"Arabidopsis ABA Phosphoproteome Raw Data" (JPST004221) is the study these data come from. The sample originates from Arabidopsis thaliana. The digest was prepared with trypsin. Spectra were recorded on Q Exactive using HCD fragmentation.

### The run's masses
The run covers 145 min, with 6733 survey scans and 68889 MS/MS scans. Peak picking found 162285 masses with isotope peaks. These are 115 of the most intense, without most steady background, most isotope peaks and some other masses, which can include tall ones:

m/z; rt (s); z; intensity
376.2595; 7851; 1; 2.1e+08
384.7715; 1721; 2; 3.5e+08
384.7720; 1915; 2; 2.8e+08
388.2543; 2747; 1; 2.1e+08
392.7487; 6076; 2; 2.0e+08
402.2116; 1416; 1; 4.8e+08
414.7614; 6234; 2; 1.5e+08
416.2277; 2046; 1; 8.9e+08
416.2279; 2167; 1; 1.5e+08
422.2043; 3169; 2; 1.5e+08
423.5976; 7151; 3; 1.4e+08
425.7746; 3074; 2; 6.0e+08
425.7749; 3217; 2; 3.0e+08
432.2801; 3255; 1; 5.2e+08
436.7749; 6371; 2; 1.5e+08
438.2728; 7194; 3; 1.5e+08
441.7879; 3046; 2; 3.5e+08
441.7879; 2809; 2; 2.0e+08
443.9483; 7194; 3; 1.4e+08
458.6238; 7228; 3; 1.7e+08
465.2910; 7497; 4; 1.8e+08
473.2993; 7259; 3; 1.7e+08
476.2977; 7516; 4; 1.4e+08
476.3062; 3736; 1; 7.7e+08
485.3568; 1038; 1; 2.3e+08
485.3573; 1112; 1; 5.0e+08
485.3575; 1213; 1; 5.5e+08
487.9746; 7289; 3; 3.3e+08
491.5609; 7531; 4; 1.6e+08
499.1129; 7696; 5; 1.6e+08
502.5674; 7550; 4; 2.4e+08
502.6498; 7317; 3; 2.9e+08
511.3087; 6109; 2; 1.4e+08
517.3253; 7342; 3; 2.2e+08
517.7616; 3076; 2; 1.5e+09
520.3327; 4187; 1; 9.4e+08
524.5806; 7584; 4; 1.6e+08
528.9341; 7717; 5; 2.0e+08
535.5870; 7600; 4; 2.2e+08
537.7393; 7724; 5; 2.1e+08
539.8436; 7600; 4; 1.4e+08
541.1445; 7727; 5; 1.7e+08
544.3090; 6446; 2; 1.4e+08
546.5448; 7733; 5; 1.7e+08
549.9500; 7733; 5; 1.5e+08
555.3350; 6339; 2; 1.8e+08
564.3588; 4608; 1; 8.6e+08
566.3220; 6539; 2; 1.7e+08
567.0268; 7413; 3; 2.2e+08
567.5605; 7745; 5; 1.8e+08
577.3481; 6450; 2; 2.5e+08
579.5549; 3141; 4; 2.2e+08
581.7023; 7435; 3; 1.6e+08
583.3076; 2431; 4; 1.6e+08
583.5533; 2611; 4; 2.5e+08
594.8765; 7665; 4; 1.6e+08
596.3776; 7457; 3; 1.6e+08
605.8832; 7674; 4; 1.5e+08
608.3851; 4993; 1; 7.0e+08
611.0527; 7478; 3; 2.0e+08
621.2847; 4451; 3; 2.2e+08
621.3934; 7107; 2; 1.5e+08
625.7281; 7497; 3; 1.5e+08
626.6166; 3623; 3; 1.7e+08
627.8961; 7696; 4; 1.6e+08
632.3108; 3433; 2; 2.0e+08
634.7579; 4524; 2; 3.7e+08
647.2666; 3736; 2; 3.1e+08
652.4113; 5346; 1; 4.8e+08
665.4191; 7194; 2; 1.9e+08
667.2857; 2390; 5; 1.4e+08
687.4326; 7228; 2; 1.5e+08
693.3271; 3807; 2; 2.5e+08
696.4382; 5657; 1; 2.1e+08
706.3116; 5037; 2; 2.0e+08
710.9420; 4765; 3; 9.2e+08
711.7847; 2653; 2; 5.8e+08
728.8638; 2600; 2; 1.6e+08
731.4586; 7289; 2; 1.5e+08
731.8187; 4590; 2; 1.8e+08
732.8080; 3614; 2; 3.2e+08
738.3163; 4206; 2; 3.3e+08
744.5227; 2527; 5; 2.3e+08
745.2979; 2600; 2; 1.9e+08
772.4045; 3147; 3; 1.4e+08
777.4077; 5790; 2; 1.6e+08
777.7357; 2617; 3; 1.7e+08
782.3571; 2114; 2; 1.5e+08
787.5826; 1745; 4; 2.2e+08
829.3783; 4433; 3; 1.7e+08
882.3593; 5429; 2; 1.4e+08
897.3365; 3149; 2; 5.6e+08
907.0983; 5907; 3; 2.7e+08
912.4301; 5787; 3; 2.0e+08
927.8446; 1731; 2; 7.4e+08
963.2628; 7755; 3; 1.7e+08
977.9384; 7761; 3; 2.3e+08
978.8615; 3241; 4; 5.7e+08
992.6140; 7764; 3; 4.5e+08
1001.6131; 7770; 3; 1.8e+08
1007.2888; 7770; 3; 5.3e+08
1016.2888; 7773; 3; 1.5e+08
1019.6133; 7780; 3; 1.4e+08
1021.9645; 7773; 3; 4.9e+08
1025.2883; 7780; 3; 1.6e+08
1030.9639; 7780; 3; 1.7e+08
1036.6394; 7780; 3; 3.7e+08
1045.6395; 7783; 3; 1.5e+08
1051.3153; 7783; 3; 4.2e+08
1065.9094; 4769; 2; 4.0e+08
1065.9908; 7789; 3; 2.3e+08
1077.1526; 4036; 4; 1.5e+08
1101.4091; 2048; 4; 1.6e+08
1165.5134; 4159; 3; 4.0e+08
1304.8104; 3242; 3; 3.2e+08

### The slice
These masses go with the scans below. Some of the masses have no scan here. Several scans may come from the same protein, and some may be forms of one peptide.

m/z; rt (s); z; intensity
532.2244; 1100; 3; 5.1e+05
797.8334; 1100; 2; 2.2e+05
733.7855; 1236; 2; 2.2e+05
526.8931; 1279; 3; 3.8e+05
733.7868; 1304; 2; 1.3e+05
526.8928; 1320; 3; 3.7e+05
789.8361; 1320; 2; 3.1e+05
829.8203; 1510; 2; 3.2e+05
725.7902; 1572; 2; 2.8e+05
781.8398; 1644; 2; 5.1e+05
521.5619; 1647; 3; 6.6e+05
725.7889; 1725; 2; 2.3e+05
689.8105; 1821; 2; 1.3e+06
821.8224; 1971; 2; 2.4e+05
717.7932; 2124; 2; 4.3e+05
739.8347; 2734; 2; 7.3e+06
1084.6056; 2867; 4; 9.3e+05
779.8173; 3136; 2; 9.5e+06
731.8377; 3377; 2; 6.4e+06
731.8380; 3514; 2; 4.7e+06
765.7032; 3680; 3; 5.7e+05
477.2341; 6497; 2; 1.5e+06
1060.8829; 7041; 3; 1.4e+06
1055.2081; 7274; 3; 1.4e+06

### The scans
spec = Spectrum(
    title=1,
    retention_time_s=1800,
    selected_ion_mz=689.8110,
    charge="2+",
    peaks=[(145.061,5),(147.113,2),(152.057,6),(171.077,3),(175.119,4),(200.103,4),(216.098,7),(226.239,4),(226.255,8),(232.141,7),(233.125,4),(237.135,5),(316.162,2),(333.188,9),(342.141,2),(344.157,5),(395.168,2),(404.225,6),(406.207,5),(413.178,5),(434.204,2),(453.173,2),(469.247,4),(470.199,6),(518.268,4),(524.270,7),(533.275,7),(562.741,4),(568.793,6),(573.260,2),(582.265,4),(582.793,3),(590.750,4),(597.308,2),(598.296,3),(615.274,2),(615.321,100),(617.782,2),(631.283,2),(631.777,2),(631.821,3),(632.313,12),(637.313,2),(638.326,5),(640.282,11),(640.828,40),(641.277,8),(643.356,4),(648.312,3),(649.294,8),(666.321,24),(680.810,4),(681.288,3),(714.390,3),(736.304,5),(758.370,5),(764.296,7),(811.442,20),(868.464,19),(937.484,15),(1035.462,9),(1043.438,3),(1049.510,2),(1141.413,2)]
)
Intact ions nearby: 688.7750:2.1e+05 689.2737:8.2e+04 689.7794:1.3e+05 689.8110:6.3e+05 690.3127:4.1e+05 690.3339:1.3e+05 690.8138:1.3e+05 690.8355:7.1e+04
Sequence: SGAQS(+79.97)GPVPNATGR (very high, 99%)
Protein: hypothetical protein (AXX17_At1g73560, A0A178WI32)
Peak assignments:
m/z 615.321: y6
m/z 666.321: b8-H3PO4
m/z 811.442: y8
m/z 868.464: y9
m/z 937.484: y10-H3PO4
m/z 1035.462: y10
m/z 333.188: y3
m/z 533.275: y11-H3PO4++
m/z 232.141: y2
m/z 216.098: b3
m/z 764.296: b8
m/z 568.793: y12-H3PO4++
m/z 470.199: b6-H3PO4
m/z 404.225: y4
m/z 344.157: b4
m/z 145.061: b2
m/z 736.304: a8
m/z 413.178: b5-H3PO4
m/z 469.247: y10-H3PO4++
m/z 518.268: y5
m/z 582.265: y11++
m/z 175.119: y1
m/z 680.810: parent-H2O++
m/z 200.103: internal AQ
m/z 598.296: y6-NH3
m/z 714.390: y7
m/z 1049.510: b12-H3PO4
m/z 597.308: y6-H2O
m/z 617.782: y12++
m/z 573.260: y11-H2O++
m/z 316.162: y3-NH3

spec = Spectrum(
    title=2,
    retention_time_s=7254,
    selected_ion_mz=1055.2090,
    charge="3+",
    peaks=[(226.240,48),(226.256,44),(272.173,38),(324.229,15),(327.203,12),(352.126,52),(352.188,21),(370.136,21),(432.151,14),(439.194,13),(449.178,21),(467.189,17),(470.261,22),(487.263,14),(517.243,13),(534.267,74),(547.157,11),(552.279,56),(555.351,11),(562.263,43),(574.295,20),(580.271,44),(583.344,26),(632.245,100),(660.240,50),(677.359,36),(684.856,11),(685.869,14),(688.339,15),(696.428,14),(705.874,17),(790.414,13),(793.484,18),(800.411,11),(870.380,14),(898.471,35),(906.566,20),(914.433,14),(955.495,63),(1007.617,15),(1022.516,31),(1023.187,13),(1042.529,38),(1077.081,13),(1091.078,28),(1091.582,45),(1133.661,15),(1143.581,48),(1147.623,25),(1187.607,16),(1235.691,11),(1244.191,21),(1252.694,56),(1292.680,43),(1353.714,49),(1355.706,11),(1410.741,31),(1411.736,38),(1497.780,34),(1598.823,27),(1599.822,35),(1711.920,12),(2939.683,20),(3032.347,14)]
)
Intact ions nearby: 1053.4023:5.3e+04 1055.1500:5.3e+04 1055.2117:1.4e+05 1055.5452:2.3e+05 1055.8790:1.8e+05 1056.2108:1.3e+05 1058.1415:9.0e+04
Sequence: (-17.03)-QNS(+79.97)GPIPILPTTGLITSGPITSGPLNSSGAPR (moderate, 70%); else (-17.03)-QNSGPIPILPT(+79.97)TGLITSGPITSGPLNSSGAPR (very low, 15%); else (-17.03)-QNSGPIPILPTT(+79.97)GLITSGPITSGPLNSSGAPR (very low, 10%)
Protein: hypothetical protein (AXX17_At1g73560, A0A178WI32)
Peak assignments for the leading candidate:
m/z 632.245: a6
m/z 955.495: y10
m/z 1252.694: y26++
m/z 352.126: b4-H3PO4
m/z 660.240: b6
m/z 1353.714: y14
m/z 1143.581: y12
m/z 1091.582: y23++ isotope
m/z 562.263: b6-H3PO4
m/z 1411.736: y15 isotope
m/z 272.173: y2
m/z 1042.529: y11
m/z 677.359: y14++
m/z 1599.822: y17 isotope
m/z 898.471: y9
m/z 1497.780: y16
m/z 1410.741: y15
m/z 1091.078: y23++
m/z 1598.823: y17
m/z 583.344: internal PTTGLI
m/z 1147.623: y24++
m/z 470.261: internal PTTGL
m/z 449.178: b5-H3PO4
m/z 1244.191: y26-NH3++
m/z 574.295: y6
m/z 705.874: y15++
m/z 324.229: internal IPI
m/z 688.339: y7
m/z 487.263: y5
m/z 870.380: b8
m/z 1711.920: y18
m/z 547.157: b5

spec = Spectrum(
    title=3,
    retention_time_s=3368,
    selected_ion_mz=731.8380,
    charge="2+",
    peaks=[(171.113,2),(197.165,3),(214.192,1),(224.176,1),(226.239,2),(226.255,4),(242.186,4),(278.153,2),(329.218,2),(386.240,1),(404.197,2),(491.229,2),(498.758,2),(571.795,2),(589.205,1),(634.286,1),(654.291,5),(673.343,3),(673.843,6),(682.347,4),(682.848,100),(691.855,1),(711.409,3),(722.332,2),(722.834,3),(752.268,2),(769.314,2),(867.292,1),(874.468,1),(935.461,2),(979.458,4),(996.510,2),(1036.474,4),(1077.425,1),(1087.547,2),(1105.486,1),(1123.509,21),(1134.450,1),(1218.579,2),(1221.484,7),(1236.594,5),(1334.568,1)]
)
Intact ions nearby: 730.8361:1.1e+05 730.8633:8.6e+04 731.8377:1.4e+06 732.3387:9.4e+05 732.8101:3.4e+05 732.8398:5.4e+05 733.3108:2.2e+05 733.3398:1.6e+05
Sequence: KISGPLDYSGS(+79.97)MK (moderate, 75%); else KISGPLDYS(+79.97)GSMK (very low, 25%)
Protein: hypothetical protein (AXX17_At1g73560, A0A178WI32)
Peak assignments for the leading candidate:
m/z 682.848: parent-H3PO4++
m/z 1123.509: y11-H3PO4
m/z 1221.484: y11
m/z 1236.594: y12-H3PO4
m/z 654.291: y6-H3PO4
m/z 242.186: b2
m/z 979.458: y9-H3PO4
m/z 1036.474: y10-H3PO4
m/z 722.834: parent-H2O++
m/z 711.409: b7
m/z 278.153: y2
m/z 491.229: y5-H3PO4
m/z 1218.579: b12-H3PO4
m/z 769.314: y7-H3PO4
m/z 752.268: y6
m/z 329.218: b3
m/z 1087.547: b11-H3PO4
m/z 404.197: y4-H3PO4
m/z 1334.568: y12
m/z 224.176: b2-H2O
m/z 1134.450: y10
m/z 874.468: b8
m/z 1077.425: y9
m/z 867.292: y7
m/z 386.240: b4
m/z 589.205: y5
m/z 214.192: a2

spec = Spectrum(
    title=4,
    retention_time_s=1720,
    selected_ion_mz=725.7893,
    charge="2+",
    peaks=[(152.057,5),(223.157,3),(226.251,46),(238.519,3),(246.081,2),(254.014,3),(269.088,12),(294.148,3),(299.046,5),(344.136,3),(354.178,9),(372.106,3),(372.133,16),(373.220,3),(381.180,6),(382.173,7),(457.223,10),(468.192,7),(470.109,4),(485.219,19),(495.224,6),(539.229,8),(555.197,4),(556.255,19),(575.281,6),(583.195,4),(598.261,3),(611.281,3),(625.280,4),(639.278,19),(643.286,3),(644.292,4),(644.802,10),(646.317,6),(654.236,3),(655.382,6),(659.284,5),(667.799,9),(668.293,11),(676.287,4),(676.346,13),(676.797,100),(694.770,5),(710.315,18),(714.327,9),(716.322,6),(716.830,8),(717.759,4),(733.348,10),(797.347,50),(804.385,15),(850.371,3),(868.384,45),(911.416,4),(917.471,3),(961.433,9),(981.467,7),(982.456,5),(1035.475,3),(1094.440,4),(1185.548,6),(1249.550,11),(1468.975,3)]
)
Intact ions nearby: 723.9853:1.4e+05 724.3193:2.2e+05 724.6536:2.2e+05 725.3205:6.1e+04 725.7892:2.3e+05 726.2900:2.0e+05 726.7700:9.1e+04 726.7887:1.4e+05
Sequence: MS(+79.97)GNLASAGSNSM(+15.99)K (very high, 99%)
Protein: hypothetical protein (AXX17_At1g73560, A0A178WI32)
Peak assignments:
m/z 676.797: parent-H3PO4++
m/z 797.347: y8
m/z 868.384: y9
m/z 485.219: b5-H3PO4
m/z 556.255: b6-H3PO4
m/z 639.278: y6
m/z 710.315: y7
m/z 372.133: b4-H3PO4
m/z 804.385: y9-CH4SO
m/z 733.348: y8-CH4SO
m/z 714.327: b8-H3PO4
m/z 981.467: y10
m/z 495.224: y4
m/z 646.317: y7-CH4SO
m/z 381.180: y3
m/z 575.281: y6-CH4SO
m/z 299.046: b2
m/z 470.109: b4
m/z 555.197: a5
m/z 583.195: b5
m/z 917.471: y10-CH4SO
m/z 654.236: b6
m/z 643.286: b7-H3PO4
m/z 850.371: y9-H2O
m/z 294.148: y2
m/z 611.281: y13-H3PO4++

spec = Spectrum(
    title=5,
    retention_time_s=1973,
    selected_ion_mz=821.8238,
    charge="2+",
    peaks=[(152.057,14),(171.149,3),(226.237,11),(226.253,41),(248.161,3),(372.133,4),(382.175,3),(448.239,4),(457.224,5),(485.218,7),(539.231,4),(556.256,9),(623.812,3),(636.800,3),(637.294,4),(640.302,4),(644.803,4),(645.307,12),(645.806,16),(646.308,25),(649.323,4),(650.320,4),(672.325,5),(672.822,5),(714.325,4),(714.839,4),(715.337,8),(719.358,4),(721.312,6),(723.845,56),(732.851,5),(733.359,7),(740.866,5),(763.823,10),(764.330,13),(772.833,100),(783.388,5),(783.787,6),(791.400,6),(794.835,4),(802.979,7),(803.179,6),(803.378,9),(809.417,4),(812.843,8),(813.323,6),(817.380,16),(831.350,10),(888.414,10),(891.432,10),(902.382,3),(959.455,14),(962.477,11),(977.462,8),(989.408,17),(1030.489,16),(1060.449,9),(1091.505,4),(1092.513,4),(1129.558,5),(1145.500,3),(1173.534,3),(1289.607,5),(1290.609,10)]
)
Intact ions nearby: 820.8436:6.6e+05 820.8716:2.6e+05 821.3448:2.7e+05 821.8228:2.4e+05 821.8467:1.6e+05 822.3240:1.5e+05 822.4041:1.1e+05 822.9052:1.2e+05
Relative to scan 4, this peptide measures about 192.07 Da heavier. Shifted by that mass: scan 4's y6 to 831.350 (y7 here), y7 to 902.382 (y8 here), y8 to 989.408 (y9 here), y9 to 1060.449 (y10 here), y10 to 1173.534 (y11 here).
Sequence: MS(+79.97)GNLASAGSNS(+79.97)MKK (low, 60%); else MS(+79.97)GNLASAGS(+79.97)NSMKK (very low, 30%)
Protein: hypothetical protein (AXX17_At1g73560, A0A178WI32)
Peak assignments for the leading candidate:
m/z 772.833: parent-H3PO4++
m/z 989.408: y9
m/z 962.477: y10-H3PO4
m/z 831.350: y7
m/z 891.432: y9-H3PO4
m/z 556.256: b6-H3PO4
m/z 1060.449: y10
m/z 485.218: b5-H3PO4
m/z 733.359: y7-H3PO4
m/z 372.133: b4-H3PO4
m/z 714.325: b8-H3PO4
m/z 623.812: y13-H3PO4++
m/z 1173.534: y11
m/z 902.382: y8
Probably co-isolated: TVNEAVAAAPENSNTR, charge 2, m/z 822.40; its peaks: y7 817.380, y8 888.414, y9 959.455, y10 1030.489, y11 1129.558

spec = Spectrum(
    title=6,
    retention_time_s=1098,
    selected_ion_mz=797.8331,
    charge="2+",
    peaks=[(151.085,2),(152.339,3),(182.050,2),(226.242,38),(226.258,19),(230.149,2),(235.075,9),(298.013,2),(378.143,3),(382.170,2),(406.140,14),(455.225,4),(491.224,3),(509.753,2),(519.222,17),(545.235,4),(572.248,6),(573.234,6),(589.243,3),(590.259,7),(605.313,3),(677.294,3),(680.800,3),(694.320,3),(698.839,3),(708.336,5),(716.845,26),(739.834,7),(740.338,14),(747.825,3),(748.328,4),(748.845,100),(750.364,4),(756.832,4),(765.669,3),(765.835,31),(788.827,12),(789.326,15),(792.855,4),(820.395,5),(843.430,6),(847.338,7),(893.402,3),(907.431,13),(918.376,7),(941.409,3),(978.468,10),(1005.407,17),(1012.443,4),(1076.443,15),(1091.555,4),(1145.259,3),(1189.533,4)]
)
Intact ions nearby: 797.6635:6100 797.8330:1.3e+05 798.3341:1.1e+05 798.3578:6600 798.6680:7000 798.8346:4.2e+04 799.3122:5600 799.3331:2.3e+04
Sequence: M(+15.99)SGNLASAGSNS(+79.97)M(+15.99)KK (high, 95%)
Protein: hypothetical protein (AXX17_At1g73560, A0A178WI32)
Peak assignments:
m/z 748.845: parent-H3PO4++
m/z 765.835: parent-CH4SO++
m/z 1005.407: y9
m/z 519.222: b5
m/z 789.326: parent-NH3++
m/z 1076.443: y10
m/z 406.140: b4
m/z 907.431: y9-H3PO4
m/z 788.827: parent-H2O++
m/z 978.468: y10-H3PO4
m/z 235.075: b2
m/z 847.338: y7
m/z 918.376: y8
m/z 590.259: b6
m/z 573.234: b6-NH3
m/z 572.248: b6-H2O
m/z 820.395: y8-H3PO4
m/z 1012.443: y10-CH4SO
m/z 748.328: b8
m/z 455.225: b5-CH4SO
m/z 1091.555: y11-H3PO4
m/z 1189.533: y11
m/z 941.409: y9-CH4SO
m/z 677.294: b7
m/z 605.313: y5-H3PO4
m/z 589.243: y4
m/z 680.800: y13++
m/z 378.143: a4

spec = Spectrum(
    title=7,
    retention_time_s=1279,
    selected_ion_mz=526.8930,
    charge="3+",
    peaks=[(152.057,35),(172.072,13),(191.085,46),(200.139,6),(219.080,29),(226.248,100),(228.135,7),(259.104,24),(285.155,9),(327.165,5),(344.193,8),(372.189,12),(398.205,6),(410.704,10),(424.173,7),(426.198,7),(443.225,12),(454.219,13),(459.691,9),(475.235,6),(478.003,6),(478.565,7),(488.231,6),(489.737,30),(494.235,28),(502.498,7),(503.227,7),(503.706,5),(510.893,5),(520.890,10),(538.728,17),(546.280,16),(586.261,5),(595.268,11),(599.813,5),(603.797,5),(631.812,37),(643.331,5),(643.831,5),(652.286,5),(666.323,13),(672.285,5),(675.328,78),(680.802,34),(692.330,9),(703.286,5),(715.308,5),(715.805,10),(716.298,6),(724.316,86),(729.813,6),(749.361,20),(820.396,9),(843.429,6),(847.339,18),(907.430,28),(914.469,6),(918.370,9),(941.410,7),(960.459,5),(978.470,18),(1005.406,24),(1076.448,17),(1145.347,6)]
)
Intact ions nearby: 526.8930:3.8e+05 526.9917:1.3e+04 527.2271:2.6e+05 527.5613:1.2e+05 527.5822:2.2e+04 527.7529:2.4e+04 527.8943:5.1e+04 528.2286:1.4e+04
Compared with scan 6, the neutral mass is about 15.99 Da lighter. Recurring here: that scan's y7, y8, y9, y10 and y13++. Moved by the same mass: scan 6's b2 to 219.080, b5 to 503.227.
Sequence: MSGNLASAGSNS(+79.97)M(+15.99)KK (high, 90%); else MSGNLASAGS(+79.97)NSM(+15.99)KK (very low, 5%)
Protein: hypothetical protein (AXX17_At1g73560, A0A178WI32)
Peak assignments for the leading candidate:
m/z 724.316: y14++
m/z 675.328: y14-H3PO4++
m/z 191.085: a2
m/z 631.812: y13-H3PO4++
m/z 680.802: y13++
m/z 489.737: y10-H3PO4++
m/z 219.080: b2
m/z 907.430: y9-H3PO4
m/z 494.235: parent-H3PO4+++
m/z 259.104: internal SGN
m/z 1005.406: y9
m/z 749.361: y7-H3PO4
m/z 978.470: y10-H3PO4
m/z 847.339: y7
m/z 538.728: y10++
m/z 1076.448: y10
m/z 546.280: y11-H3PO4++
m/z 172.072: internal GN
m/z 454.219: y9-H3PO4++
m/z 372.189: internal SGNL
m/z 595.268: y11++
m/z 715.805: y14-NH3++
m/z 520.890: parent-H2O+++
m/z 410.704: y8-H3PO4++
m/z 918.370: y8
m/z 285.155: internal GNL
m/z 459.691: y8++
m/z 820.396: y8-H3PO4
m/z 503.227: b5
m/z 424.173: y7++
m/z 941.410: y9-CH4SO
m/z 228.135: internal NL
m/z 475.235: a5
m/z 200.139: internal NL-CO
m/z 652.286: y12++
m/z 715.308: b8-NH3
m/z 703.286: y5
m/z 586.261: y11-H2O++
m/z 672.285: y13-NH3++

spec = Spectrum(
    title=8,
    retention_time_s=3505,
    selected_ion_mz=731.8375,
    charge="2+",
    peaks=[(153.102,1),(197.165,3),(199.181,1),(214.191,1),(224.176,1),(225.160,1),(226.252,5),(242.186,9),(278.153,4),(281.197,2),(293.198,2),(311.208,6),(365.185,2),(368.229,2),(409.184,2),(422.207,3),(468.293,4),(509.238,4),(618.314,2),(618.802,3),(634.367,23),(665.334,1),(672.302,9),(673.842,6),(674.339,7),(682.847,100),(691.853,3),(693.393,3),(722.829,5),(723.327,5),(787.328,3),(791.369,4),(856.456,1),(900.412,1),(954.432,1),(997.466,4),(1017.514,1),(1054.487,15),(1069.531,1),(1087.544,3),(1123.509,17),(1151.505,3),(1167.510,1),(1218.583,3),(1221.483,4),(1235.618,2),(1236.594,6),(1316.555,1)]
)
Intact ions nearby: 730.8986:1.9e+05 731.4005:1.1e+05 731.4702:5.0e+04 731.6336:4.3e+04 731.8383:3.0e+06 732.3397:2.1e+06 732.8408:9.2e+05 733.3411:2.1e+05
Sequence: KIS(+79.97)GPLDYSGSMK (very high, 99%)
Protein: hypothetical protein (AXX17_At1g73560, A0A178WI32)
Peak assignments:
m/z 682.847: parent-H3PO4++
m/z 1123.509: y11-H3PO4
m/z 1054.487: y10
m/z 672.302: y6
m/z 242.186: b2
m/z 1236.594: y12-H3PO4
m/z 311.208: b3-H3PO4
m/z 723.327: parent-NH3++
m/z 722.829: parent-H2O++
m/z 997.466: y9
m/z 1221.483: y11
m/z 791.369: b7
m/z 509.238: y5
m/z 278.153: y2
m/z 693.393: b7-H3PO4
m/z 787.328: y7
m/z 1087.544: b11-H3PO4
m/z 618.802: y12-H3PO4++
m/z 1218.583: b12-H3PO4
m/z 422.207: y4
m/z 409.184: b3
m/z 365.185: y3
m/z 368.229: b4-H3PO4
m/z 225.160: b2-NH3
m/z 1167.510: b11-H2O
m/z 856.456: b8-H3PO4
m/z 224.176: b2-H2O
m/z 954.432: b8
m/z 214.191: a2
m/z 1316.555: b12
m/z 900.412: y8

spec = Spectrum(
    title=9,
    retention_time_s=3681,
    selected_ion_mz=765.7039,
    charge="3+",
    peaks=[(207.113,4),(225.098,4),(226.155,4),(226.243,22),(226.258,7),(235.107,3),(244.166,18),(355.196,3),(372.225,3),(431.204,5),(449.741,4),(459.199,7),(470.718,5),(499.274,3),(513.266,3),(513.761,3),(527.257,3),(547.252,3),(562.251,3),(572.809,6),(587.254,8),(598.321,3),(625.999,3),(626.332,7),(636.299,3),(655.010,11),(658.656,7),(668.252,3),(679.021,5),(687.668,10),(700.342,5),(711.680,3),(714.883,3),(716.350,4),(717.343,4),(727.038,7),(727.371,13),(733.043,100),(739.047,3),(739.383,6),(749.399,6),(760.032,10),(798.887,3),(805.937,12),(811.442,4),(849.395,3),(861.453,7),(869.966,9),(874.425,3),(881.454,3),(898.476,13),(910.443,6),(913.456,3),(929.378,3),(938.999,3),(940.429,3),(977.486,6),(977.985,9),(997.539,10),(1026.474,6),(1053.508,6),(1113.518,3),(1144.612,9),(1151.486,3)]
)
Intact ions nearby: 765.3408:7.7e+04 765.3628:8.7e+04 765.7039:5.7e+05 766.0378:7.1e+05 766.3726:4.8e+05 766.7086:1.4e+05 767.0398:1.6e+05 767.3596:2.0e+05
Sequence: YASHQLS(+79.97)NGLFVSGRPEQPK (very high, 99%)
Protein: hypothetical protein (AXX17_At1g73560, A0A178WI32)
Peak assignments:
m/z 733.043: parent-H3PO4+++
m/z 244.166: y2
m/z 898.476: y8
m/z 805.937: y15-H3PO4++
m/z 687.668: y18+++
m/z 997.539: y9
m/z 760.032: parent-NH3+++
m/z 977.985: b18-H3PO4++ isotope
m/z 1144.612: y10
m/z 869.966: y16-H3PO4++
m/z 587.254: b5
m/z 459.199: b4
m/z 658.656: y17+++
m/z 1026.474: b18++
m/z 910.443: y16-NH3++
m/z 572.809: y10++
m/z 977.486: b18-H3PO4++
m/z 1053.508: b10-H3PO4
m/z 749.399: y14-H3PO4++
m/z 470.718: b9-H3PO4++
m/z 431.204: a4
m/z 700.342: b6
m/z 449.741: y8++
m/z 225.098: internal SH
m/z 811.442: y7
m/z 207.113: a2
m/z 226.155: y2-H2O
m/z 527.257: b10-H3PO4++
m/z 940.429: b9-H3PO4
m/z 714.883: y13++
m/z 235.107: b2
m/z 1151.486: b10
m/z 849.395: b15++
m/z 598.321: y5
m/z 355.196: y3-NH3
m/z 881.454: y8-NH3
m/z 913.456: b17-H3PO4++
m/z 372.225: y3
m/z 499.274: y9++

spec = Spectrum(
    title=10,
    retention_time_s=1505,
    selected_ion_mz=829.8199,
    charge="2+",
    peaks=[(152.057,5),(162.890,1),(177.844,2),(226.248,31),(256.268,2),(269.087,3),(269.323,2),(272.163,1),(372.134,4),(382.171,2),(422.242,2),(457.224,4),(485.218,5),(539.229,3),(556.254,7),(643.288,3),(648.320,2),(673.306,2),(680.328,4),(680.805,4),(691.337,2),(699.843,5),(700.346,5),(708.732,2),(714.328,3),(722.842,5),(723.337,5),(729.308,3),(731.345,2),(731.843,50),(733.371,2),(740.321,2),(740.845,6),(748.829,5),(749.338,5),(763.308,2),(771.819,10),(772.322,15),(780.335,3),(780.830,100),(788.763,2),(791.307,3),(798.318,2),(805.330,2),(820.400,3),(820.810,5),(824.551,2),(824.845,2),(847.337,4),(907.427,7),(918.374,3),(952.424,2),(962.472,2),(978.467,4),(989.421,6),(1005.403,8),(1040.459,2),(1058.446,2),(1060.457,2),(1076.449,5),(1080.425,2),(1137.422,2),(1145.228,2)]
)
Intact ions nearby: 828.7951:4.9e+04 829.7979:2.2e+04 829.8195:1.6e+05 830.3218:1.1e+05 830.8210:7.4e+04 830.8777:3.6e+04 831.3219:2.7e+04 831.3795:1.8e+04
Relative to scan 6, this peptide measures about 63.97 Da heavier. Recurring here: scan 6's y7, y8, y9, y10 and y13++.
Sequence: MS(+79.97)GNLASAGSNS(+79.97)M(+15.99)KK (low, 55%); else MS(+79.97)GNLASAGS(+79.97)NSM(+15.99)KK (low, 40%)
Protein: hypothetical protein (AXX17_At1g73560, A0A178WI32)
Peak assignments for the leading candidate:
m/z 780.830: parent-H3PO4++
m/z 1005.403: y9
m/z 907.427: y9-H3PO4
m/z 556.254: b6-H3PO4
m/z 485.218: b5-H3PO4
m/z 820.810: parent-H2O++
m/z 1076.449: y10
m/z 847.337: y7
m/z 680.805: y13++
m/z 372.134: b4-H3PO4
m/z 978.467: y10-H3PO4
m/z 820.400: y8-H3PO4
m/z 918.374: y8
m/z 714.328: b8-H3PO4
m/z 643.288: b7-H3PO4
m/z 422.242: y3
m/z 1058.446: y10-H2O

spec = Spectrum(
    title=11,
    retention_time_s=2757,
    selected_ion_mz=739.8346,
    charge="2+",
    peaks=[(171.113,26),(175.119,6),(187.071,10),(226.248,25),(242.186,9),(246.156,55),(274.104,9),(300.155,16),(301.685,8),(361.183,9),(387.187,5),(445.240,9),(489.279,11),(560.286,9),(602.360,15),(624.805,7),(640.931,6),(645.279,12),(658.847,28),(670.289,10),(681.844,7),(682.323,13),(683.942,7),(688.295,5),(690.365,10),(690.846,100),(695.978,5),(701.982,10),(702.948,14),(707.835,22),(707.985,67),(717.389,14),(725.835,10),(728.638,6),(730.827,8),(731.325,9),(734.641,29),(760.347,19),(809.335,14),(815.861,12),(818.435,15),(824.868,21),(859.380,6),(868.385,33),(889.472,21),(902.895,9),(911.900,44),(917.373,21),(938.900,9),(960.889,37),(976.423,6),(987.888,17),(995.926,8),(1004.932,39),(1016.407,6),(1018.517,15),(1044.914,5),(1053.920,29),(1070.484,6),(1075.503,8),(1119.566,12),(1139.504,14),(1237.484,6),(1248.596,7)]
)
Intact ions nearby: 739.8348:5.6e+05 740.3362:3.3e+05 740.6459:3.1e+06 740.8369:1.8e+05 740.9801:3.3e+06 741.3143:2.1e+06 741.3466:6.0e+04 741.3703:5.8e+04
Relative to scan 8, the neutral mass is about 15.99 Da heavier. Recurring here: that scan's b2. Moved by the same mass: scan 8's y6 to 688.295, y10 to 1070.484, y11 to 1237.484.
Sequence: KIS(+79.97)GPLDYSGSM(+15.99)K (moderate, 80%); else KISGPLDYSGS(+79.97)M(+15.99)K (very low, 10%)
Protein: hypothetical protein (AXX17_At1g73560, A0A178WI32)
Peak assignments for the leading candidate:
m/z 690.846: parent-H3PO4++
m/z 707.835: parent-CH4SO++
m/z 1139.504: y11-H3PO4
m/z 670.289: y6-H2O
m/z 731.325: parent-NH3++
m/z 242.186: b2
m/z 730.827: parent-H2O++
m/z 1237.484: y11
m/z 1070.484: y10
m/z 387.187: b7-H2O++
m/z 688.295: y6

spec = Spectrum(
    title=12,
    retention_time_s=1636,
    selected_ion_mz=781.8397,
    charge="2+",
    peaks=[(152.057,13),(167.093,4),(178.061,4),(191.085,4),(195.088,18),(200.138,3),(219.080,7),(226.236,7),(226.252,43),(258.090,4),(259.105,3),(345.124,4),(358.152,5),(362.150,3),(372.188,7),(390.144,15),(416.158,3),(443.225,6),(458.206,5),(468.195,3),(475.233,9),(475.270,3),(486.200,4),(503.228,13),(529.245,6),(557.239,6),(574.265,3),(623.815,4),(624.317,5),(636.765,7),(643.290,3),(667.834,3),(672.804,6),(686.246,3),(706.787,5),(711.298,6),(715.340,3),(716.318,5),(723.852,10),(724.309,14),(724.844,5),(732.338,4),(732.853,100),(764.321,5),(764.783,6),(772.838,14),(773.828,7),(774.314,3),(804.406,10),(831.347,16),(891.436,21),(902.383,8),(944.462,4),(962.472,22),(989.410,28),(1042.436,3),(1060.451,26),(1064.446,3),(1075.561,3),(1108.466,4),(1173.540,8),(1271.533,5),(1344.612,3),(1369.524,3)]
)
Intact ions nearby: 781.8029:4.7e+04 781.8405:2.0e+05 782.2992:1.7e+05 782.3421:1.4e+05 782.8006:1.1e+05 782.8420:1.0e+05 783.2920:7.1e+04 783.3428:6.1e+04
Against scan 7, the neutral mass is about 15.99 Da lighter. The peaks in common include that scan's b2 and b5. Shifted by that mass, divided by the ion's charge: scan 7's y7 to 831.347, y8 to 902.383, y9 to 989.410, y10 to 1060.451, y13++ to 672.804.
Sequence: MSGNLASAGSNS(+79.97)MKK (high, 85%); else MSGNLASAGS(+79.97)NSMKK (very low, 15%)
Protein: hypothetical protein (AXX17_At1g73560, A0A178WI32)
Peak assignments for the leading candidate:
m/z 732.853: parent-H3PO4++
m/z 989.410: y9
m/z 1060.451: y10
m/z 962.472: y10-H3PO4
m/z 891.436: y9-H3PO4
m/z 831.347: y7
m/z 390.144: b4
m/z 772.838: parent-H2O++
m/z 503.228: b5
m/z 804.406: y8-H3PO4
m/z 475.233: a5
m/z 902.383: y8
m/z 1173.540: y11
m/z 219.080: b2
m/z 372.188: internal SGNL
m/z 557.239: b6-NH3
m/z 672.804: y13++
m/z 716.318: y14++
m/z 624.317: y13-H3PO4++ isotope
m/z 623.815: y13-H3PO4++
m/z 732.338: b8
m/z 486.200: b5-NH3
m/z 258.090: b3-H2O
m/z 191.085: a2
m/z 1042.436: y10-H2O
m/z 774.314: y6
m/z 574.265: b6
m/z 259.105: internal SGN
m/z 475.270: y4-H3PO4
m/z 362.150: a4
m/z 643.290: b7-H2O
m/z 1344.612: y13
m/z 1075.561: y11-H3PO4

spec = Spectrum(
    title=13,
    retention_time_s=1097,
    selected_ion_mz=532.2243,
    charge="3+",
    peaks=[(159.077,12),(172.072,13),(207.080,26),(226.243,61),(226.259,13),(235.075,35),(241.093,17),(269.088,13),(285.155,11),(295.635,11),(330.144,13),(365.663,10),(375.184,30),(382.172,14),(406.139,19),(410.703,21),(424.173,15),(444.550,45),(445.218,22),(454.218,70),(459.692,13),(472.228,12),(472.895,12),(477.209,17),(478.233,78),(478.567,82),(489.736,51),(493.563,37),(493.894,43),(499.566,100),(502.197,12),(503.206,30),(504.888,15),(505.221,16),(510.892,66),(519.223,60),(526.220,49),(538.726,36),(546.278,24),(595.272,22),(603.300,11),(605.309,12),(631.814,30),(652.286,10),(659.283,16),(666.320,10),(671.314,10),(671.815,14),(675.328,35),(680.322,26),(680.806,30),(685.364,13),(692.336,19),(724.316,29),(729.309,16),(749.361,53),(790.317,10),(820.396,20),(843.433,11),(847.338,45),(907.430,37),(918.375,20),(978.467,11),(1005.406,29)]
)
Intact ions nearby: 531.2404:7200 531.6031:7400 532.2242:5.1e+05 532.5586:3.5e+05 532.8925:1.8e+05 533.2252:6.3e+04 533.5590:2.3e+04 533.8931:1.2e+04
Same neutral mass as scan 6, in a different charge state and at about the same time. Recurring here: that scan's b2, b4, b5, y7, y8, y9 and y13++.
Sequence: M(+15.99)SGNLASAGSNS(+79.97)M(+15.99)KK (high, 90%); else M(+15.99)SGNLASAGS(+79.97)NSM(+15.99)KK (very low, 10%)
Protein: hypothetical protein (AXX17_At1g73560, A0A178WI32)
Peak assignments for the leading candidate:
m/z 499.566: parent-H3PO4+++
m/z 454.218: y9-H3PO4++
m/z 510.892: parent-CH4SO+++
m/z 519.223: b5
m/z 749.361: y7-H3PO4
m/z 489.736: y10-H3PO4++
m/z 526.220: parent-H2O+++
m/z 847.338: y7
m/z 907.430: y9-H3PO4
m/z 538.726: y10++
m/z 235.075: b2
m/z 675.328: y14-H3PO4++
m/z 503.206: y9++
m/z 375.184: y7-H3PO4++
m/z 680.806: y13++
m/z 631.814: y13-H3PO4++
m/z 1005.406: y9
m/z 724.316: y14++
m/z 207.080: a2
m/z 546.278: y11-H3PO4++
m/z 595.272: y11++
m/z 410.703: y8-H3PO4++
m/z 918.375: y8
m/z 820.396: y8-H3PO4
m/z 406.139: b4
m/z 692.336: y6-H3PO4
m/z 659.283: b7-H2O
m/z 424.173: y7++
m/z 459.692: y8++
m/z 172.072: internal GN
m/z 605.309: y5-H3PO4
m/z 159.077: internal AS
m/z 502.197: b5-NH3
m/z 285.155: internal GNL
m/z 603.300: y12-H3PO4++
m/z 978.467: y10-H3PO4
m/z 790.317: y6
m/z 652.286: y12++

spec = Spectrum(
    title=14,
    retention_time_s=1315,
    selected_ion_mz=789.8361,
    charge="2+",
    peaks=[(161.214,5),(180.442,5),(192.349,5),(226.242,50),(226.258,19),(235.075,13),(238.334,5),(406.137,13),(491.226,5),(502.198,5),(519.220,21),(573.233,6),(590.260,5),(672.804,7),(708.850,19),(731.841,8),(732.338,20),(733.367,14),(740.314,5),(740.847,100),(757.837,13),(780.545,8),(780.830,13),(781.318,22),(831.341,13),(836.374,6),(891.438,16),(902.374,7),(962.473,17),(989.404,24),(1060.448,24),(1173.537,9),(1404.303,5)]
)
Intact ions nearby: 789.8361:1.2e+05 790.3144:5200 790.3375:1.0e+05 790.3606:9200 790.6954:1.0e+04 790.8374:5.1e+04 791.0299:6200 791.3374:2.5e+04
Relative to scan 13, this peptide measures about 15.99 Da lighter. Recurring here: scan 13's b2, b4 and b5. Shifted by that mass, divided by the ion's charge: scan 13's y7 to 831.341, y8 to 902.374, y9 to 989.404, y13++ to 672.804.
Sequence: M(+15.99)SGNLASAGSNS(+79.97)MKK (low, 60%); else M(+15.99)SGNLASAGS(+79.97)NSMKK (very low, 30%)
Protein: hypothetical protein (AXX17_At1g73560, A0A178WI32)
Peak assignments for the leading candidate:
m/z 740.847: parent-H3PO4++
m/z 1060.448: y10
m/z 989.404: y9
m/z 781.318: parent-NH3++
m/z 519.220: b5
m/z 962.473: y10-H3PO4
m/z 891.438: y9-H3PO4
m/z 733.367: y7-H3PO4
m/z 831.341: y7
m/z 235.075: b2
m/z 406.137: b4
m/z 757.837: parent-CH4SO++
m/z 780.830: parent-H2O++
m/z 1173.537: y11
m/z 672.804: y13++
m/z 902.374: y8
m/z 573.233: b6-NH3
m/z 590.260: b6
m/z 491.226: a5
m/z 502.198: b5-NH3

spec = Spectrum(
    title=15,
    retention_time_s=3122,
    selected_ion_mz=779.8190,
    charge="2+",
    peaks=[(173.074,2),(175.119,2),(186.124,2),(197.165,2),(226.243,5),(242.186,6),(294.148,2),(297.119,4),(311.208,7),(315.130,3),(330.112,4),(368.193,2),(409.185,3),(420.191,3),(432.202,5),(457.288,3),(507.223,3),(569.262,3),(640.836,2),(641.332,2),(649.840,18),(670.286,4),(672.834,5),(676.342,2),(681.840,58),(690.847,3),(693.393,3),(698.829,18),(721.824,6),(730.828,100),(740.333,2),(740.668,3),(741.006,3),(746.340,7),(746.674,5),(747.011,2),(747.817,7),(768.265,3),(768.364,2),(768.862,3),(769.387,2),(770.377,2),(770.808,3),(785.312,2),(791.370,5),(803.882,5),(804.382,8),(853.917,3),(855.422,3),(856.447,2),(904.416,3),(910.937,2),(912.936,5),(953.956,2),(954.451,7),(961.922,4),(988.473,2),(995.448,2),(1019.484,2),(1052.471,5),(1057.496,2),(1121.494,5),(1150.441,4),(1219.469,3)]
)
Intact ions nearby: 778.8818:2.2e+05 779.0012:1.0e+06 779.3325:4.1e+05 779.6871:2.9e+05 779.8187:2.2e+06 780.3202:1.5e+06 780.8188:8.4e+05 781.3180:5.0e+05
Against scan 8, this peptide measures about 95.96 Da heavier. Shared peaks include that scan's b2, b3 and b7. Shifted by that mass: that scan's y6 to 768.265, y10 to 1150.441.
Sequence: KIS(+79.97)GPLDYSGS(+79.97)M(+15.99)K (moderate, 75%); else KIS(+79.97)GPLDYS(+79.97)GSM(+15.99)K (very low, 25%)
Protein: hypothetical protein (AXX17_At1g73560, A0A178WI32)
Peak assignments for the leading candidate:
m/z 730.828: parent-H3PO4++
m/z 747.817: parent-CH4SO++
m/z 311.208: b3-H3PO4
m/z 242.186: b2
m/z 791.370: b7
m/z 1052.471: y10-H3PO4
m/z 670.286: y6-H3PO4
m/z 1150.441: y10
m/z 693.393: b7-H3PO4
m/z 1219.469: y11-H3PO4
m/z 770.808: parent-H2O++
m/z 768.265: y6
m/z 420.191: y4-H3PO4
m/z 409.185: b3
m/z 507.223: y5-H3PO4
m/z 294.148: y2
m/z 785.312: y7-H3PO4
m/z 676.342: b6
m/z 995.448: y9-H3PO4

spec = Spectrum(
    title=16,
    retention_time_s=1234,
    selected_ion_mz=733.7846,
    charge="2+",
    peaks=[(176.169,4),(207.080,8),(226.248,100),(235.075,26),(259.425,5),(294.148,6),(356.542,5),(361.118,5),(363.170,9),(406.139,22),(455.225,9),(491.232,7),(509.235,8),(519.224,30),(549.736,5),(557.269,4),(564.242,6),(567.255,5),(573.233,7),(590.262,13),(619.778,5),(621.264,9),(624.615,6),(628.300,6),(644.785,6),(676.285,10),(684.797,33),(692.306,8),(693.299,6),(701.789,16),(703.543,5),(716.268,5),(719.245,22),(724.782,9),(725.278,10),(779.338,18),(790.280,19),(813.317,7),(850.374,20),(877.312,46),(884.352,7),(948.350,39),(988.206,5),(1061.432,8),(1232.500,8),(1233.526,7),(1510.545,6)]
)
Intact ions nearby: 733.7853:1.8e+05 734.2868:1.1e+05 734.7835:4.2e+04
Against scan 13, the neutral mass is about 128.10 Da lighter. The peaks in common include scan 13's b2, b4 and b5. Moved by the same mass: scan 13's y7 to 719.245 (y6 here), y8 to 790.280 (y7 here), y9 to 877.312 (y8 here).
Sequence: M(+15.99)SGNLASAGSNS(+79.97)M(+15.99)K (high, 85%); else M(+15.99)SGNLASAGS(+79.97)NSM(+15.99)K (very low, 10%)
Protein: hypothetical protein (AXX17_At1g73560, A0A178WI32)
Peak assignments for the leading candidate:
m/z 877.312: y8
m/z 948.350: y9
m/z 684.797: parent-H3PO4++
m/z 519.224: b5
m/z 235.075: b2
m/z 406.139: b4
m/z 719.245: y6
m/z 850.374: y9-H3PO4
m/z 790.280: y7
m/z 779.338: y8-H3PO4
m/z 701.789: parent-CH4SO++
m/z 590.262: b6
m/z 725.278: parent-NH3++
m/z 724.782: parent-H2O++
m/z 363.170: y3-H3PO4
m/z 621.264: y6-H3PO4
m/z 455.225: b5-CH4SO
m/z 1061.432: y10
m/z 207.080: a2
m/z 692.306: y7-H3PO4
m/z 1232.500: y12
m/z 491.232: a5
m/z 884.352: y9-CH4SO
m/z 813.317: y8-CH4SO
m/z 573.233: b6-NH3
m/z 294.148: y2
m/z 564.242: y5-H3PO4

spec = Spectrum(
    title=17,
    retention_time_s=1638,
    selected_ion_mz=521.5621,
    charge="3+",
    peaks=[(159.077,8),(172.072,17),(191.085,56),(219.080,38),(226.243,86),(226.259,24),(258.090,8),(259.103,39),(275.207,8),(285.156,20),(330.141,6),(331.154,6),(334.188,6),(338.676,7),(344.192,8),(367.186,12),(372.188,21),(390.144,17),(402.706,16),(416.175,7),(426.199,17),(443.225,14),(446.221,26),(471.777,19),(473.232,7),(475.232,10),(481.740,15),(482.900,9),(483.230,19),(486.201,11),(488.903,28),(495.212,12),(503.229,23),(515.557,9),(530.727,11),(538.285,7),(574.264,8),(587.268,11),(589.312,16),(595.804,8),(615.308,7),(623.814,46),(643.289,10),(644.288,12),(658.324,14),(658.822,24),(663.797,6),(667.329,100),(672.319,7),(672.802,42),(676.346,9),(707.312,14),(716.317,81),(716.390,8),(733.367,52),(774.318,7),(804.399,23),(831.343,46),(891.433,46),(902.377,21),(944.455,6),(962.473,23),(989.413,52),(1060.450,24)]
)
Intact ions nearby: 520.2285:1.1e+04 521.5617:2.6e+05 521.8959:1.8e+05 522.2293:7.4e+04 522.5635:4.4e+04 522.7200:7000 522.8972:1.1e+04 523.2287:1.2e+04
The same neutral mass as scan 12, in a different charge state and at about the same time. Recurring here: scan 12's b6, y6, y7, y8, y9, y10, y13++ and y14++.
Sequence: MSGNLASAGSNS(+79.97)MKK (high, 90%); else MSGNLASAGS(+79.97)NSMKK (very low, 10%)
Protein: hypothetical protein (AXX17_At1g73560, A0A178WI32)
Peak assignments for the leading candidate:
m/z 667.329: y14-H3PO4++
m/z 716.317: y14++
m/z 191.085: a2
m/z 989.413: y9
m/z 733.367: y7-H3PO4
m/z 891.433: y9-H3PO4
m/z 623.814: y13-H3PO4++
m/z 831.343: y7
m/z 672.802: y13++
m/z 259.103: internal SGN
m/z 219.080: b2
m/z 488.903: parent-H3PO4+++
m/z 446.221: y9-H3PO4++
m/z 1060.450: y10
m/z 804.399: y8-H3PO4
m/z 962.473: y10-H3PO4
m/z 503.229: b5
m/z 372.188: internal SGNL
m/z 902.377: y8
m/z 285.156: internal GNL
m/z 390.144: b4
m/z 172.072: internal GN
m/z 589.312: y5-H3PO4
m/z 402.706: y8-H3PO4++
m/z 481.740: y10-H3PO4++
m/z 707.312: y14-H2O++
m/z 495.212: y9++
m/z 367.186: y7-H3PO4++
m/z 644.288: y12++
m/z 486.201: b5-NH3
m/z 530.727: y10++
m/z 587.268: y11++
m/z 643.289: b7-H2O
m/z 475.232: a5
m/z 676.346: y6-H3PO4
m/z 515.557: parent-H2O+++
m/z 159.077: internal AS
m/z 574.264: b6
m/z 275.207: y2
m/z 258.090: b3-H2O
m/z 416.175: y7++
m/z 338.676: y6-H3PO4++
m/z 774.318: y6
m/z 538.285: y11-H3PO4++
m/z 663.797: y13-H2O++
m/z 330.141: internal AGSN

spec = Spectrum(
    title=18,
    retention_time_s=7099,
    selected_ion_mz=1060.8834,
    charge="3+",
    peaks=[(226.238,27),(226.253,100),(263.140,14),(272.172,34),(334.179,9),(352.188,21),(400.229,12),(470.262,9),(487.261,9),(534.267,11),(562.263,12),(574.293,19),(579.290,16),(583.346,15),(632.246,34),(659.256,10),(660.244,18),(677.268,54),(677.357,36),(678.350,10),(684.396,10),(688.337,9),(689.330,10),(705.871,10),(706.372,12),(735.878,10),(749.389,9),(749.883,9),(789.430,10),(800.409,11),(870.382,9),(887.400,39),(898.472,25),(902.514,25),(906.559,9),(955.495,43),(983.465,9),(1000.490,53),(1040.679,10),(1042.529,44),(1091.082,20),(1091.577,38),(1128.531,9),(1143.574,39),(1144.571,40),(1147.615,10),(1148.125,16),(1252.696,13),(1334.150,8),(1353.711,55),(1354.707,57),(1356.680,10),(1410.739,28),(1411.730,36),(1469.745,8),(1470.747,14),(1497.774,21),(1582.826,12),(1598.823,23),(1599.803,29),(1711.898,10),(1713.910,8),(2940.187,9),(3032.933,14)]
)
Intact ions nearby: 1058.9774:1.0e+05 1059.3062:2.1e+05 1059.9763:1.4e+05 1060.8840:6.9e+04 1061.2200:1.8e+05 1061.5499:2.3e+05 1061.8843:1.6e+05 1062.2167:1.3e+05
Sequence: QNS(+79.97)GPIPILPTTGLITSGPITSGPLNSSGAPR (very high, 99%)
Protein: hypothetical protein (AXX17_At1g73560, A0A178WI32)
Peak assignments:
m/z 1354.707: y14 isotope
m/z 1353.711: y14
m/z 677.268: b6
m/z 1000.490: b9
m/z 1042.529: y11
m/z 955.495: y10
m/z 1144.571: y12 isotope
m/z 1143.574: y12
m/z 887.400: b8
m/z 1091.577: y23++ isotope
m/z 677.357: y14++
m/z 1411.730: y15 isotope
m/z 272.172: y2
m/z 1410.739: y15
m/z 898.472: y9
m/z 902.514: b9-H3PO4
m/z 1598.823: y17
m/z 1497.774: y16
m/z 1091.082: y23++
m/z 574.293: y6
m/z 660.244: b6-NH3
m/z 579.290: b6-H3PO4
m/z 1148.125: y24++ isotope
m/z 583.346: internal PTTGLI
m/z 1470.747: b14 isotope
m/z 1252.696: y26++
m/z 1582.826: b15
m/z 400.229: y4
m/z 706.372: y15++ isotope
m/z 1147.615: y24++
m/z 789.430: b8-H3PO4
m/z 1711.898: y18
m/z 659.256: b6-H2O
m/z 705.871: y15++
m/z 983.465: b9-NH3
m/z 688.337: y7
m/z 470.262: internal PTTGL
m/z 870.382: b8-NH3
m/z 749.389: y16++
m/z 487.261: y5
m/z 1469.745: b14

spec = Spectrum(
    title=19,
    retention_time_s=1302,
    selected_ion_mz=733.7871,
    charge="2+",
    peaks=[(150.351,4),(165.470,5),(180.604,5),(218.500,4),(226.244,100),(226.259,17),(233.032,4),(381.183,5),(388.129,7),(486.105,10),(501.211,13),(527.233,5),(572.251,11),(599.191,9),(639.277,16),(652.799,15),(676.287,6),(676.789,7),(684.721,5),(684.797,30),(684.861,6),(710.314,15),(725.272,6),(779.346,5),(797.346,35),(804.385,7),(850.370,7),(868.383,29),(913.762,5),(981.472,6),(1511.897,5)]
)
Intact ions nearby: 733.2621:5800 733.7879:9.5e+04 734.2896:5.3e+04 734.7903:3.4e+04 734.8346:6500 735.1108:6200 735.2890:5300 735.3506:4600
Against scan 4, the neutral mass is about 16.00 Da heavier. Shared peaks include that scan's y3, y6, y7, y8, y9 and y10. Shifted by that mass: scan 4's b4 to 486.105, b5 to 599.191.
Sequence: M(+15.99)S(+79.97)GNLASAGSNSM(+15.99)K (high, 90%)
Protein: hypothetical protein (AXX17_At1g73560, A0A178WI32)
Peak assignments:
m/z 797.346: y8
m/z 684.797: parent-H3PO4++
m/z 868.383: y9
m/z 639.277: y6
m/z 710.314: y7
m/z 501.211: b5-H3PO4
m/z 572.251: b6-H3PO4
m/z 486.105: b4
m/z 599.191: b5
m/z 804.385: y9-CH4SO
m/z 388.129: b4-H3PO4
m/z 850.370: y9-H2O
m/z 725.272: parent-NH3++
m/z 981.472: y10
m/z 381.183: y3

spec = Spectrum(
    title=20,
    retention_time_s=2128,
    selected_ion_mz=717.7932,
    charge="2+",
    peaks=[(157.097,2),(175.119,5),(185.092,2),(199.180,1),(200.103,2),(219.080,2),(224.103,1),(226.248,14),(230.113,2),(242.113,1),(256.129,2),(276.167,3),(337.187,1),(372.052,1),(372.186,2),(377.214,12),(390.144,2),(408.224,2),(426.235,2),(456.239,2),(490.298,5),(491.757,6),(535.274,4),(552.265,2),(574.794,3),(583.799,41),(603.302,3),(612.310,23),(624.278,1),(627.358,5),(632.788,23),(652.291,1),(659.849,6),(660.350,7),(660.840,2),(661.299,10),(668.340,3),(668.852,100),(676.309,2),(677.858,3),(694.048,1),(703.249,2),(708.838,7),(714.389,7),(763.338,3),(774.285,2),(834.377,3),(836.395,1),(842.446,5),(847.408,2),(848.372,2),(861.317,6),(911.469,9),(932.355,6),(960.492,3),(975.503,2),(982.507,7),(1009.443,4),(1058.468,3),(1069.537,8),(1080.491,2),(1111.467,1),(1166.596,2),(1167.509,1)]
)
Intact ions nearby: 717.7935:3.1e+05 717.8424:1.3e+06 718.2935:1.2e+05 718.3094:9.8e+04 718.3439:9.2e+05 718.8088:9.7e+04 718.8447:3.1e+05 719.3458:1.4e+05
Relative to scan 17, this peptide measures about 128.09 Da lighter. Shared peaks include scan 17's b2 and b4. Shifted by that mass: that scan's y7 to 703.249 (y6 here), y8 to 774.285 (y7 here), y9 to 861.317 (y8 here), y10 to 932.355 (y9 here).
Sequence: MSGNLASAGSNS(+79.97)MK (low, 60%); else MSGNLASAGS(+79.97)NSMK (very low, 30%)
Protein: hypothetical protein (AXX17_At1g73560, A0A178WI32)
Peak assignments for the leading candidate:
m/z 661.299: b7
m/z 861.317: y8
m/z 932.355: y9
m/z 834.377: y9-H3PO4
m/z 763.338: y8-H3PO4
m/z 703.249: y6
m/z 676.309: y7-H3PO4
m/z 390.144: b4
m/z 774.285: y7
m/z 219.080: b2

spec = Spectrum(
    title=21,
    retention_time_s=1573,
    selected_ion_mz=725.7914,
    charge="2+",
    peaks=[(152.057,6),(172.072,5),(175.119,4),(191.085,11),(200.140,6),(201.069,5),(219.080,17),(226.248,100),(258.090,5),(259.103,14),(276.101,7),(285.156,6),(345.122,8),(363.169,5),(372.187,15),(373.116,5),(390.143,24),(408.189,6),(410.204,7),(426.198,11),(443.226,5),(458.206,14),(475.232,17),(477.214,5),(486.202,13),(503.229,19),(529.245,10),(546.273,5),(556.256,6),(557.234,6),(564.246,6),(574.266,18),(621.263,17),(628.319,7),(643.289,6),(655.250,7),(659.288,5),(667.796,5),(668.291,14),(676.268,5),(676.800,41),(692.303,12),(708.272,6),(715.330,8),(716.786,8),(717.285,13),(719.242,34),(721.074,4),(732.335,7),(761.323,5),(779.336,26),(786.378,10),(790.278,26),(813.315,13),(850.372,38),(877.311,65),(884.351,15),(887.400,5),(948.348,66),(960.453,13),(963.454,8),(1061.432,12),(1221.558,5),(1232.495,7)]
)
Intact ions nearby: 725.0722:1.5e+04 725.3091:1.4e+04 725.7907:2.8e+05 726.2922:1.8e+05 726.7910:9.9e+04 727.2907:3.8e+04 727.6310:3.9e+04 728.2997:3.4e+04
Relative to scan 16, this peptide measures about 15.99 Da lighter. Shared peaks include that scan's y6, y7, y8, y9, y10 and y12. Moved by the same mass: scan 16's b4 to 390.143, b5 to 503.229, b6 to 574.266.
Sequence: MSGNLASAGSNS(+79.97)M(+15.99)K (high, 95%)
Protein: hypothetical protein (AXX17_At1g73560, A0A178WI32)
Peak assignments:
m/z 948.348: y9
m/z 877.311: y8
m/z 676.800: parent-H3PO4++
m/z 850.372: y9-H3PO4
m/z 719.242: y6
m/z 790.278: y7
m/z 779.336: y8-H3PO4
m/z 390.143: b4
m/z 503.229: b5
m/z 574.266: b6
m/z 621.263: y6-H3PO4
m/z 475.232: a5
m/z 219.080: b2
m/z 884.351: y9-CH4SO
m/z 372.187: internal SGNL
m/z 259.103: internal SGN
m/z 486.202: b5-NH3
m/z 813.315: y8-CH4SO
m/z 717.285: parent-H2O++ isotope
m/z 1061.432: y10
m/z 692.303: y7-H3PO4
m/z 191.085: a2
m/z 716.786: parent-H2O++
m/z 963.454: y10-H3PO4
m/z 732.335: b8
m/z 1232.495: y12
m/z 276.101: b3
m/z 557.234: b6-NH3
m/z 285.156: internal GNL
m/z 556.256: b6-H2O
m/z 643.289: b7-H2O
m/z 564.246: y5-H3PO4
m/z 258.090: b3-H2O
m/z 363.169: y3-H3PO4
m/z 477.214: y4-H3PO4
m/z 201.069: b2-H2O
m/z 373.116: b4-NH3
m/z 1221.558: y13-H3PO4
m/z 172.072: internal GN
m/z 546.273: a6

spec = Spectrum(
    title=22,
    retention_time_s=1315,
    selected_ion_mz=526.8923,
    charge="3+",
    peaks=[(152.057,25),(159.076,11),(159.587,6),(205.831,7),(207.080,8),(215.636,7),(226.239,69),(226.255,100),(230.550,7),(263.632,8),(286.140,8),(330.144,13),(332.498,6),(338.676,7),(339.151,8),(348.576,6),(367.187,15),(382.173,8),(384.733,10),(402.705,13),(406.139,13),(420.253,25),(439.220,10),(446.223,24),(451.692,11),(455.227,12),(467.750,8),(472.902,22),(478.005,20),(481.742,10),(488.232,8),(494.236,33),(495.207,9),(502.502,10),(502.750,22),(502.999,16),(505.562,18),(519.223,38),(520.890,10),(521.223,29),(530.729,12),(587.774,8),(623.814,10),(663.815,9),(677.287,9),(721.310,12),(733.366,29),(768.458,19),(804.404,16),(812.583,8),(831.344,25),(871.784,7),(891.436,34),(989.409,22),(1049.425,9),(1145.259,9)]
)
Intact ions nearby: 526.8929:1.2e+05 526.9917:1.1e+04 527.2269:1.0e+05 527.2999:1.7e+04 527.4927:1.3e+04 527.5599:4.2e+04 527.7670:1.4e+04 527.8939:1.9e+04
Compared with scan 13, this peptide measures about 16.00 Da lighter. Shared peaks include scan 13's b4 and b5. Moved by the same mass, divided by the ion's charge: scan 13's y7 to 831.344, y8++ to 451.692, y9 to 989.409, y9++ to 495.207, y10++ to 530.729.
Sequence: M(+15.99)SGNLASAGSNS(+79.97)MKK (low, 60%); else M(+15.99)SGNLASAGS(+79.97)NSMKK (low, 40%)
Protein: hypothetical protein (AXX17_At1g73560, A0A178WI32)
Peak assignments for the leading candidate:
m/z 519.223: b5
m/z 891.436: y9-H3PO4
m/z 494.236: parent-H3PO4+++
m/z 521.223: parent-NH3+++
m/z 733.366: y7-H3PO4
m/z 831.344: y7
m/z 446.223: y9-H3PO4++
m/z 989.409: y9
m/z 505.562: parent-CH4SO+++
m/z 804.404: y8-H3PO4
m/z 367.187: y7-H3PO4++
m/z 406.139: b4
m/z 402.705: y8-H3PO4++
m/z 455.227: b5-CH4SO
m/z 530.729: y10++
m/z 159.076: internal AS
m/z 451.692: y8++
m/z 520.890: parent-H2O+++
m/z 623.814: y13-H3PO4++
m/z 481.742: y10-H3PO4++
m/z 495.207: y9++
m/z 677.287: b7
m/z 207.080: a2
m/z 338.676: y6-H3PO4++

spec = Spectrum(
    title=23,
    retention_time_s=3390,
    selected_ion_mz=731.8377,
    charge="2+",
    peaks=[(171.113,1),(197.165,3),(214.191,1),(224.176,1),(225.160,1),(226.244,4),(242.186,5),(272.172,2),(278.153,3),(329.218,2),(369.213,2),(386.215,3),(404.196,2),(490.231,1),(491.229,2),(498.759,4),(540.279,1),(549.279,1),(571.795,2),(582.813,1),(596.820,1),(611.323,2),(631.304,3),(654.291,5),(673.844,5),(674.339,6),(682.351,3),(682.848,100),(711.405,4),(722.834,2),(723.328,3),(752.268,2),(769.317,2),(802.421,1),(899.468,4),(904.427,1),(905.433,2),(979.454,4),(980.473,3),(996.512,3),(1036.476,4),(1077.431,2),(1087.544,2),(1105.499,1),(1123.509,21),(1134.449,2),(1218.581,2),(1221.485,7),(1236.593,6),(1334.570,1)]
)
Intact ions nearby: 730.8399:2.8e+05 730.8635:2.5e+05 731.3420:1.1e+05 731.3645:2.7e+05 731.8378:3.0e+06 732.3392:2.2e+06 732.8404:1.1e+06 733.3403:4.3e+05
Same precursor as scan 8, but 2 min earlier. A modification may sit on another residue here, which would move the fragments between the two sites. Recurring here: scan 8's b2, y2 and y11.
Sequence: KISGPLDYSGS(+79.97)MK (moderate, 70%); else KISGPLDYS(+79.97)GSMK (very low, 25%)
Protein: hypothetical protein (AXX17_At1g73560, A0A178WI32)
Peak assignments for the leading candidate:
m/z 682.848: parent-H3PO4++
m/z 1123.509: y11-H3PO4
m/z 1221.485: y11
m/z 1236.593: y12-H3PO4
m/z 654.291: y6-H3PO4
m/z 242.186: b2
m/z 1036.476: y10-H3PO4
m/z 711.405: b7
m/z 979.454: y9-H3PO4
m/z 278.153: y2
m/z 723.328: parent-NH3++
m/z 491.229: y5-H3PO4
m/z 1218.581: b12-H3PO4
m/z 752.268: y6
m/z 769.317: y7-H3PO4
m/z 722.834: parent-H2O++
m/z 404.196: y4-H3PO4
m/z 1087.544: b11-H3PO4
m/z 1077.431: y9
m/z 1134.449: y10
m/z 329.218: b3
m/z 369.213: b4-NH3
m/z 1334.570: y12
m/z 224.176: b2-H2O
m/z 214.191: a2
m/z 490.231: y9-H3PO4++
m/z 225.160: b2-NH3

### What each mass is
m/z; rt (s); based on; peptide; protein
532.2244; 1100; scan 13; M(+15.99)SGNLASAGSNS(+79.97)M(+15.99)KK (site uncertain); hypothetical protein (A0A178WI32)
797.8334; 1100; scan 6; M(+15.99)SGNLASAGSNS(+79.97)M(+15.99)KK; hypothetical protein (A0A178WI32)
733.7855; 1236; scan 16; M(+15.99)SGNLASAGSNS(+79.97)M(+15.99)K (site uncertain); hypothetical protein (A0A178WI32)
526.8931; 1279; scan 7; MSGNLASAGSNS(+79.97)M(+15.99)KK (site uncertain); hypothetical protein (A0A178WI32)
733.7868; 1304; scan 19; M(+15.99)S(+79.97)GNLASAGSNSM(+15.99)K; hypothetical protein (A0A178WI32)
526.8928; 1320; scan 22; M(+15.99)SGNLASAGSNS(+79.97)MKK (site uncertain); hypothetical protein (A0A178WI32)
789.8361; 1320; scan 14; M(+15.99)SGNLASAGSNS(+79.97)MKK (site uncertain); hypothetical protein (A0A178WI32)
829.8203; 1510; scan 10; MS(+79.97)GNLASAGSNS(+79.97)M(+15.99)KK (site uncertain); hypothetical protein (A0A178WI32)
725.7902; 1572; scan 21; MSGNLASAGSNS(+79.97)M(+15.99)K; hypothetical protein (A0A178WI32)
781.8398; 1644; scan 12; MSGNLASAGSNS(+79.97)MKK (site uncertain); hypothetical protein (A0A178WI32)
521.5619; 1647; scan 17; MSGNLASAGSNS(+79.97)MKK (site uncertain); hypothetical protein (A0A178WI32)
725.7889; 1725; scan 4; MS(+79.97)GNLASAGSNSM(+15.99)K; hypothetical protein (A0A178WI32)
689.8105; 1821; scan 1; SGAQS(+79.97)GPVPNATGR; hypothetical protein (A0A178WI32)
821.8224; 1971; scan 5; MS(+79.97)GNLASAGSNS(+79.97)MKK (site uncertain); hypothetical protein (A0A178WI32)
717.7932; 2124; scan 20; MSGNLASAGSNS(+79.97)MK (site uncertain); hypothetical protein (A0A178WI32)
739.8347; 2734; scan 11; KIS(+79.97)GPLDYSGSM(+15.99)K (site uncertain); hypothetical protein (A0A178WI32)
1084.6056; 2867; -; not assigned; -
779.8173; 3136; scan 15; KIS(+79.97)GPLDYSGS(+79.97)M(+15.99)K (site uncertain); hypothetical protein (A0A178WI32)
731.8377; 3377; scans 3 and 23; KISGPLDYSGS(+79.97)MK (site uncertain); hypothetical protein (A0A178WI32)
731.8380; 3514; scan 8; KIS(+79.97)GPLDYSGSMK; hypothetical protein (A0A178WI32)
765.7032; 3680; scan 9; YASHQLS(+79.97)NGLFVSGRPEQPK; hypothetical protein (A0A178WI32)
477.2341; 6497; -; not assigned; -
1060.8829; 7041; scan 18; QNS(+79.97)GPIPILPTTGLITSGPITSGPLNSSGAPR; hypothetical protein (A0A178WI32)
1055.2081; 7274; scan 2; (-17.03)-QNS(+79.97)GPIPILPTTGLITSGPITSGPLNSSGAPR (site uncertain); hypothetical protein (A0A178WI32)

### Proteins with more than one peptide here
- Scans 1, 2, 3, 4, 5, 6, 7, 8, 9, 10, 11, 12, 13, 14, 15, 16, 17, 18, 19, 20, 21, 22 and 23: 6 peptides of hypothetical protein (AXX17_At1g73560, A0A178WI32). These scans cover residues 5-24, 74-102 and 129-173 of its 468 residues.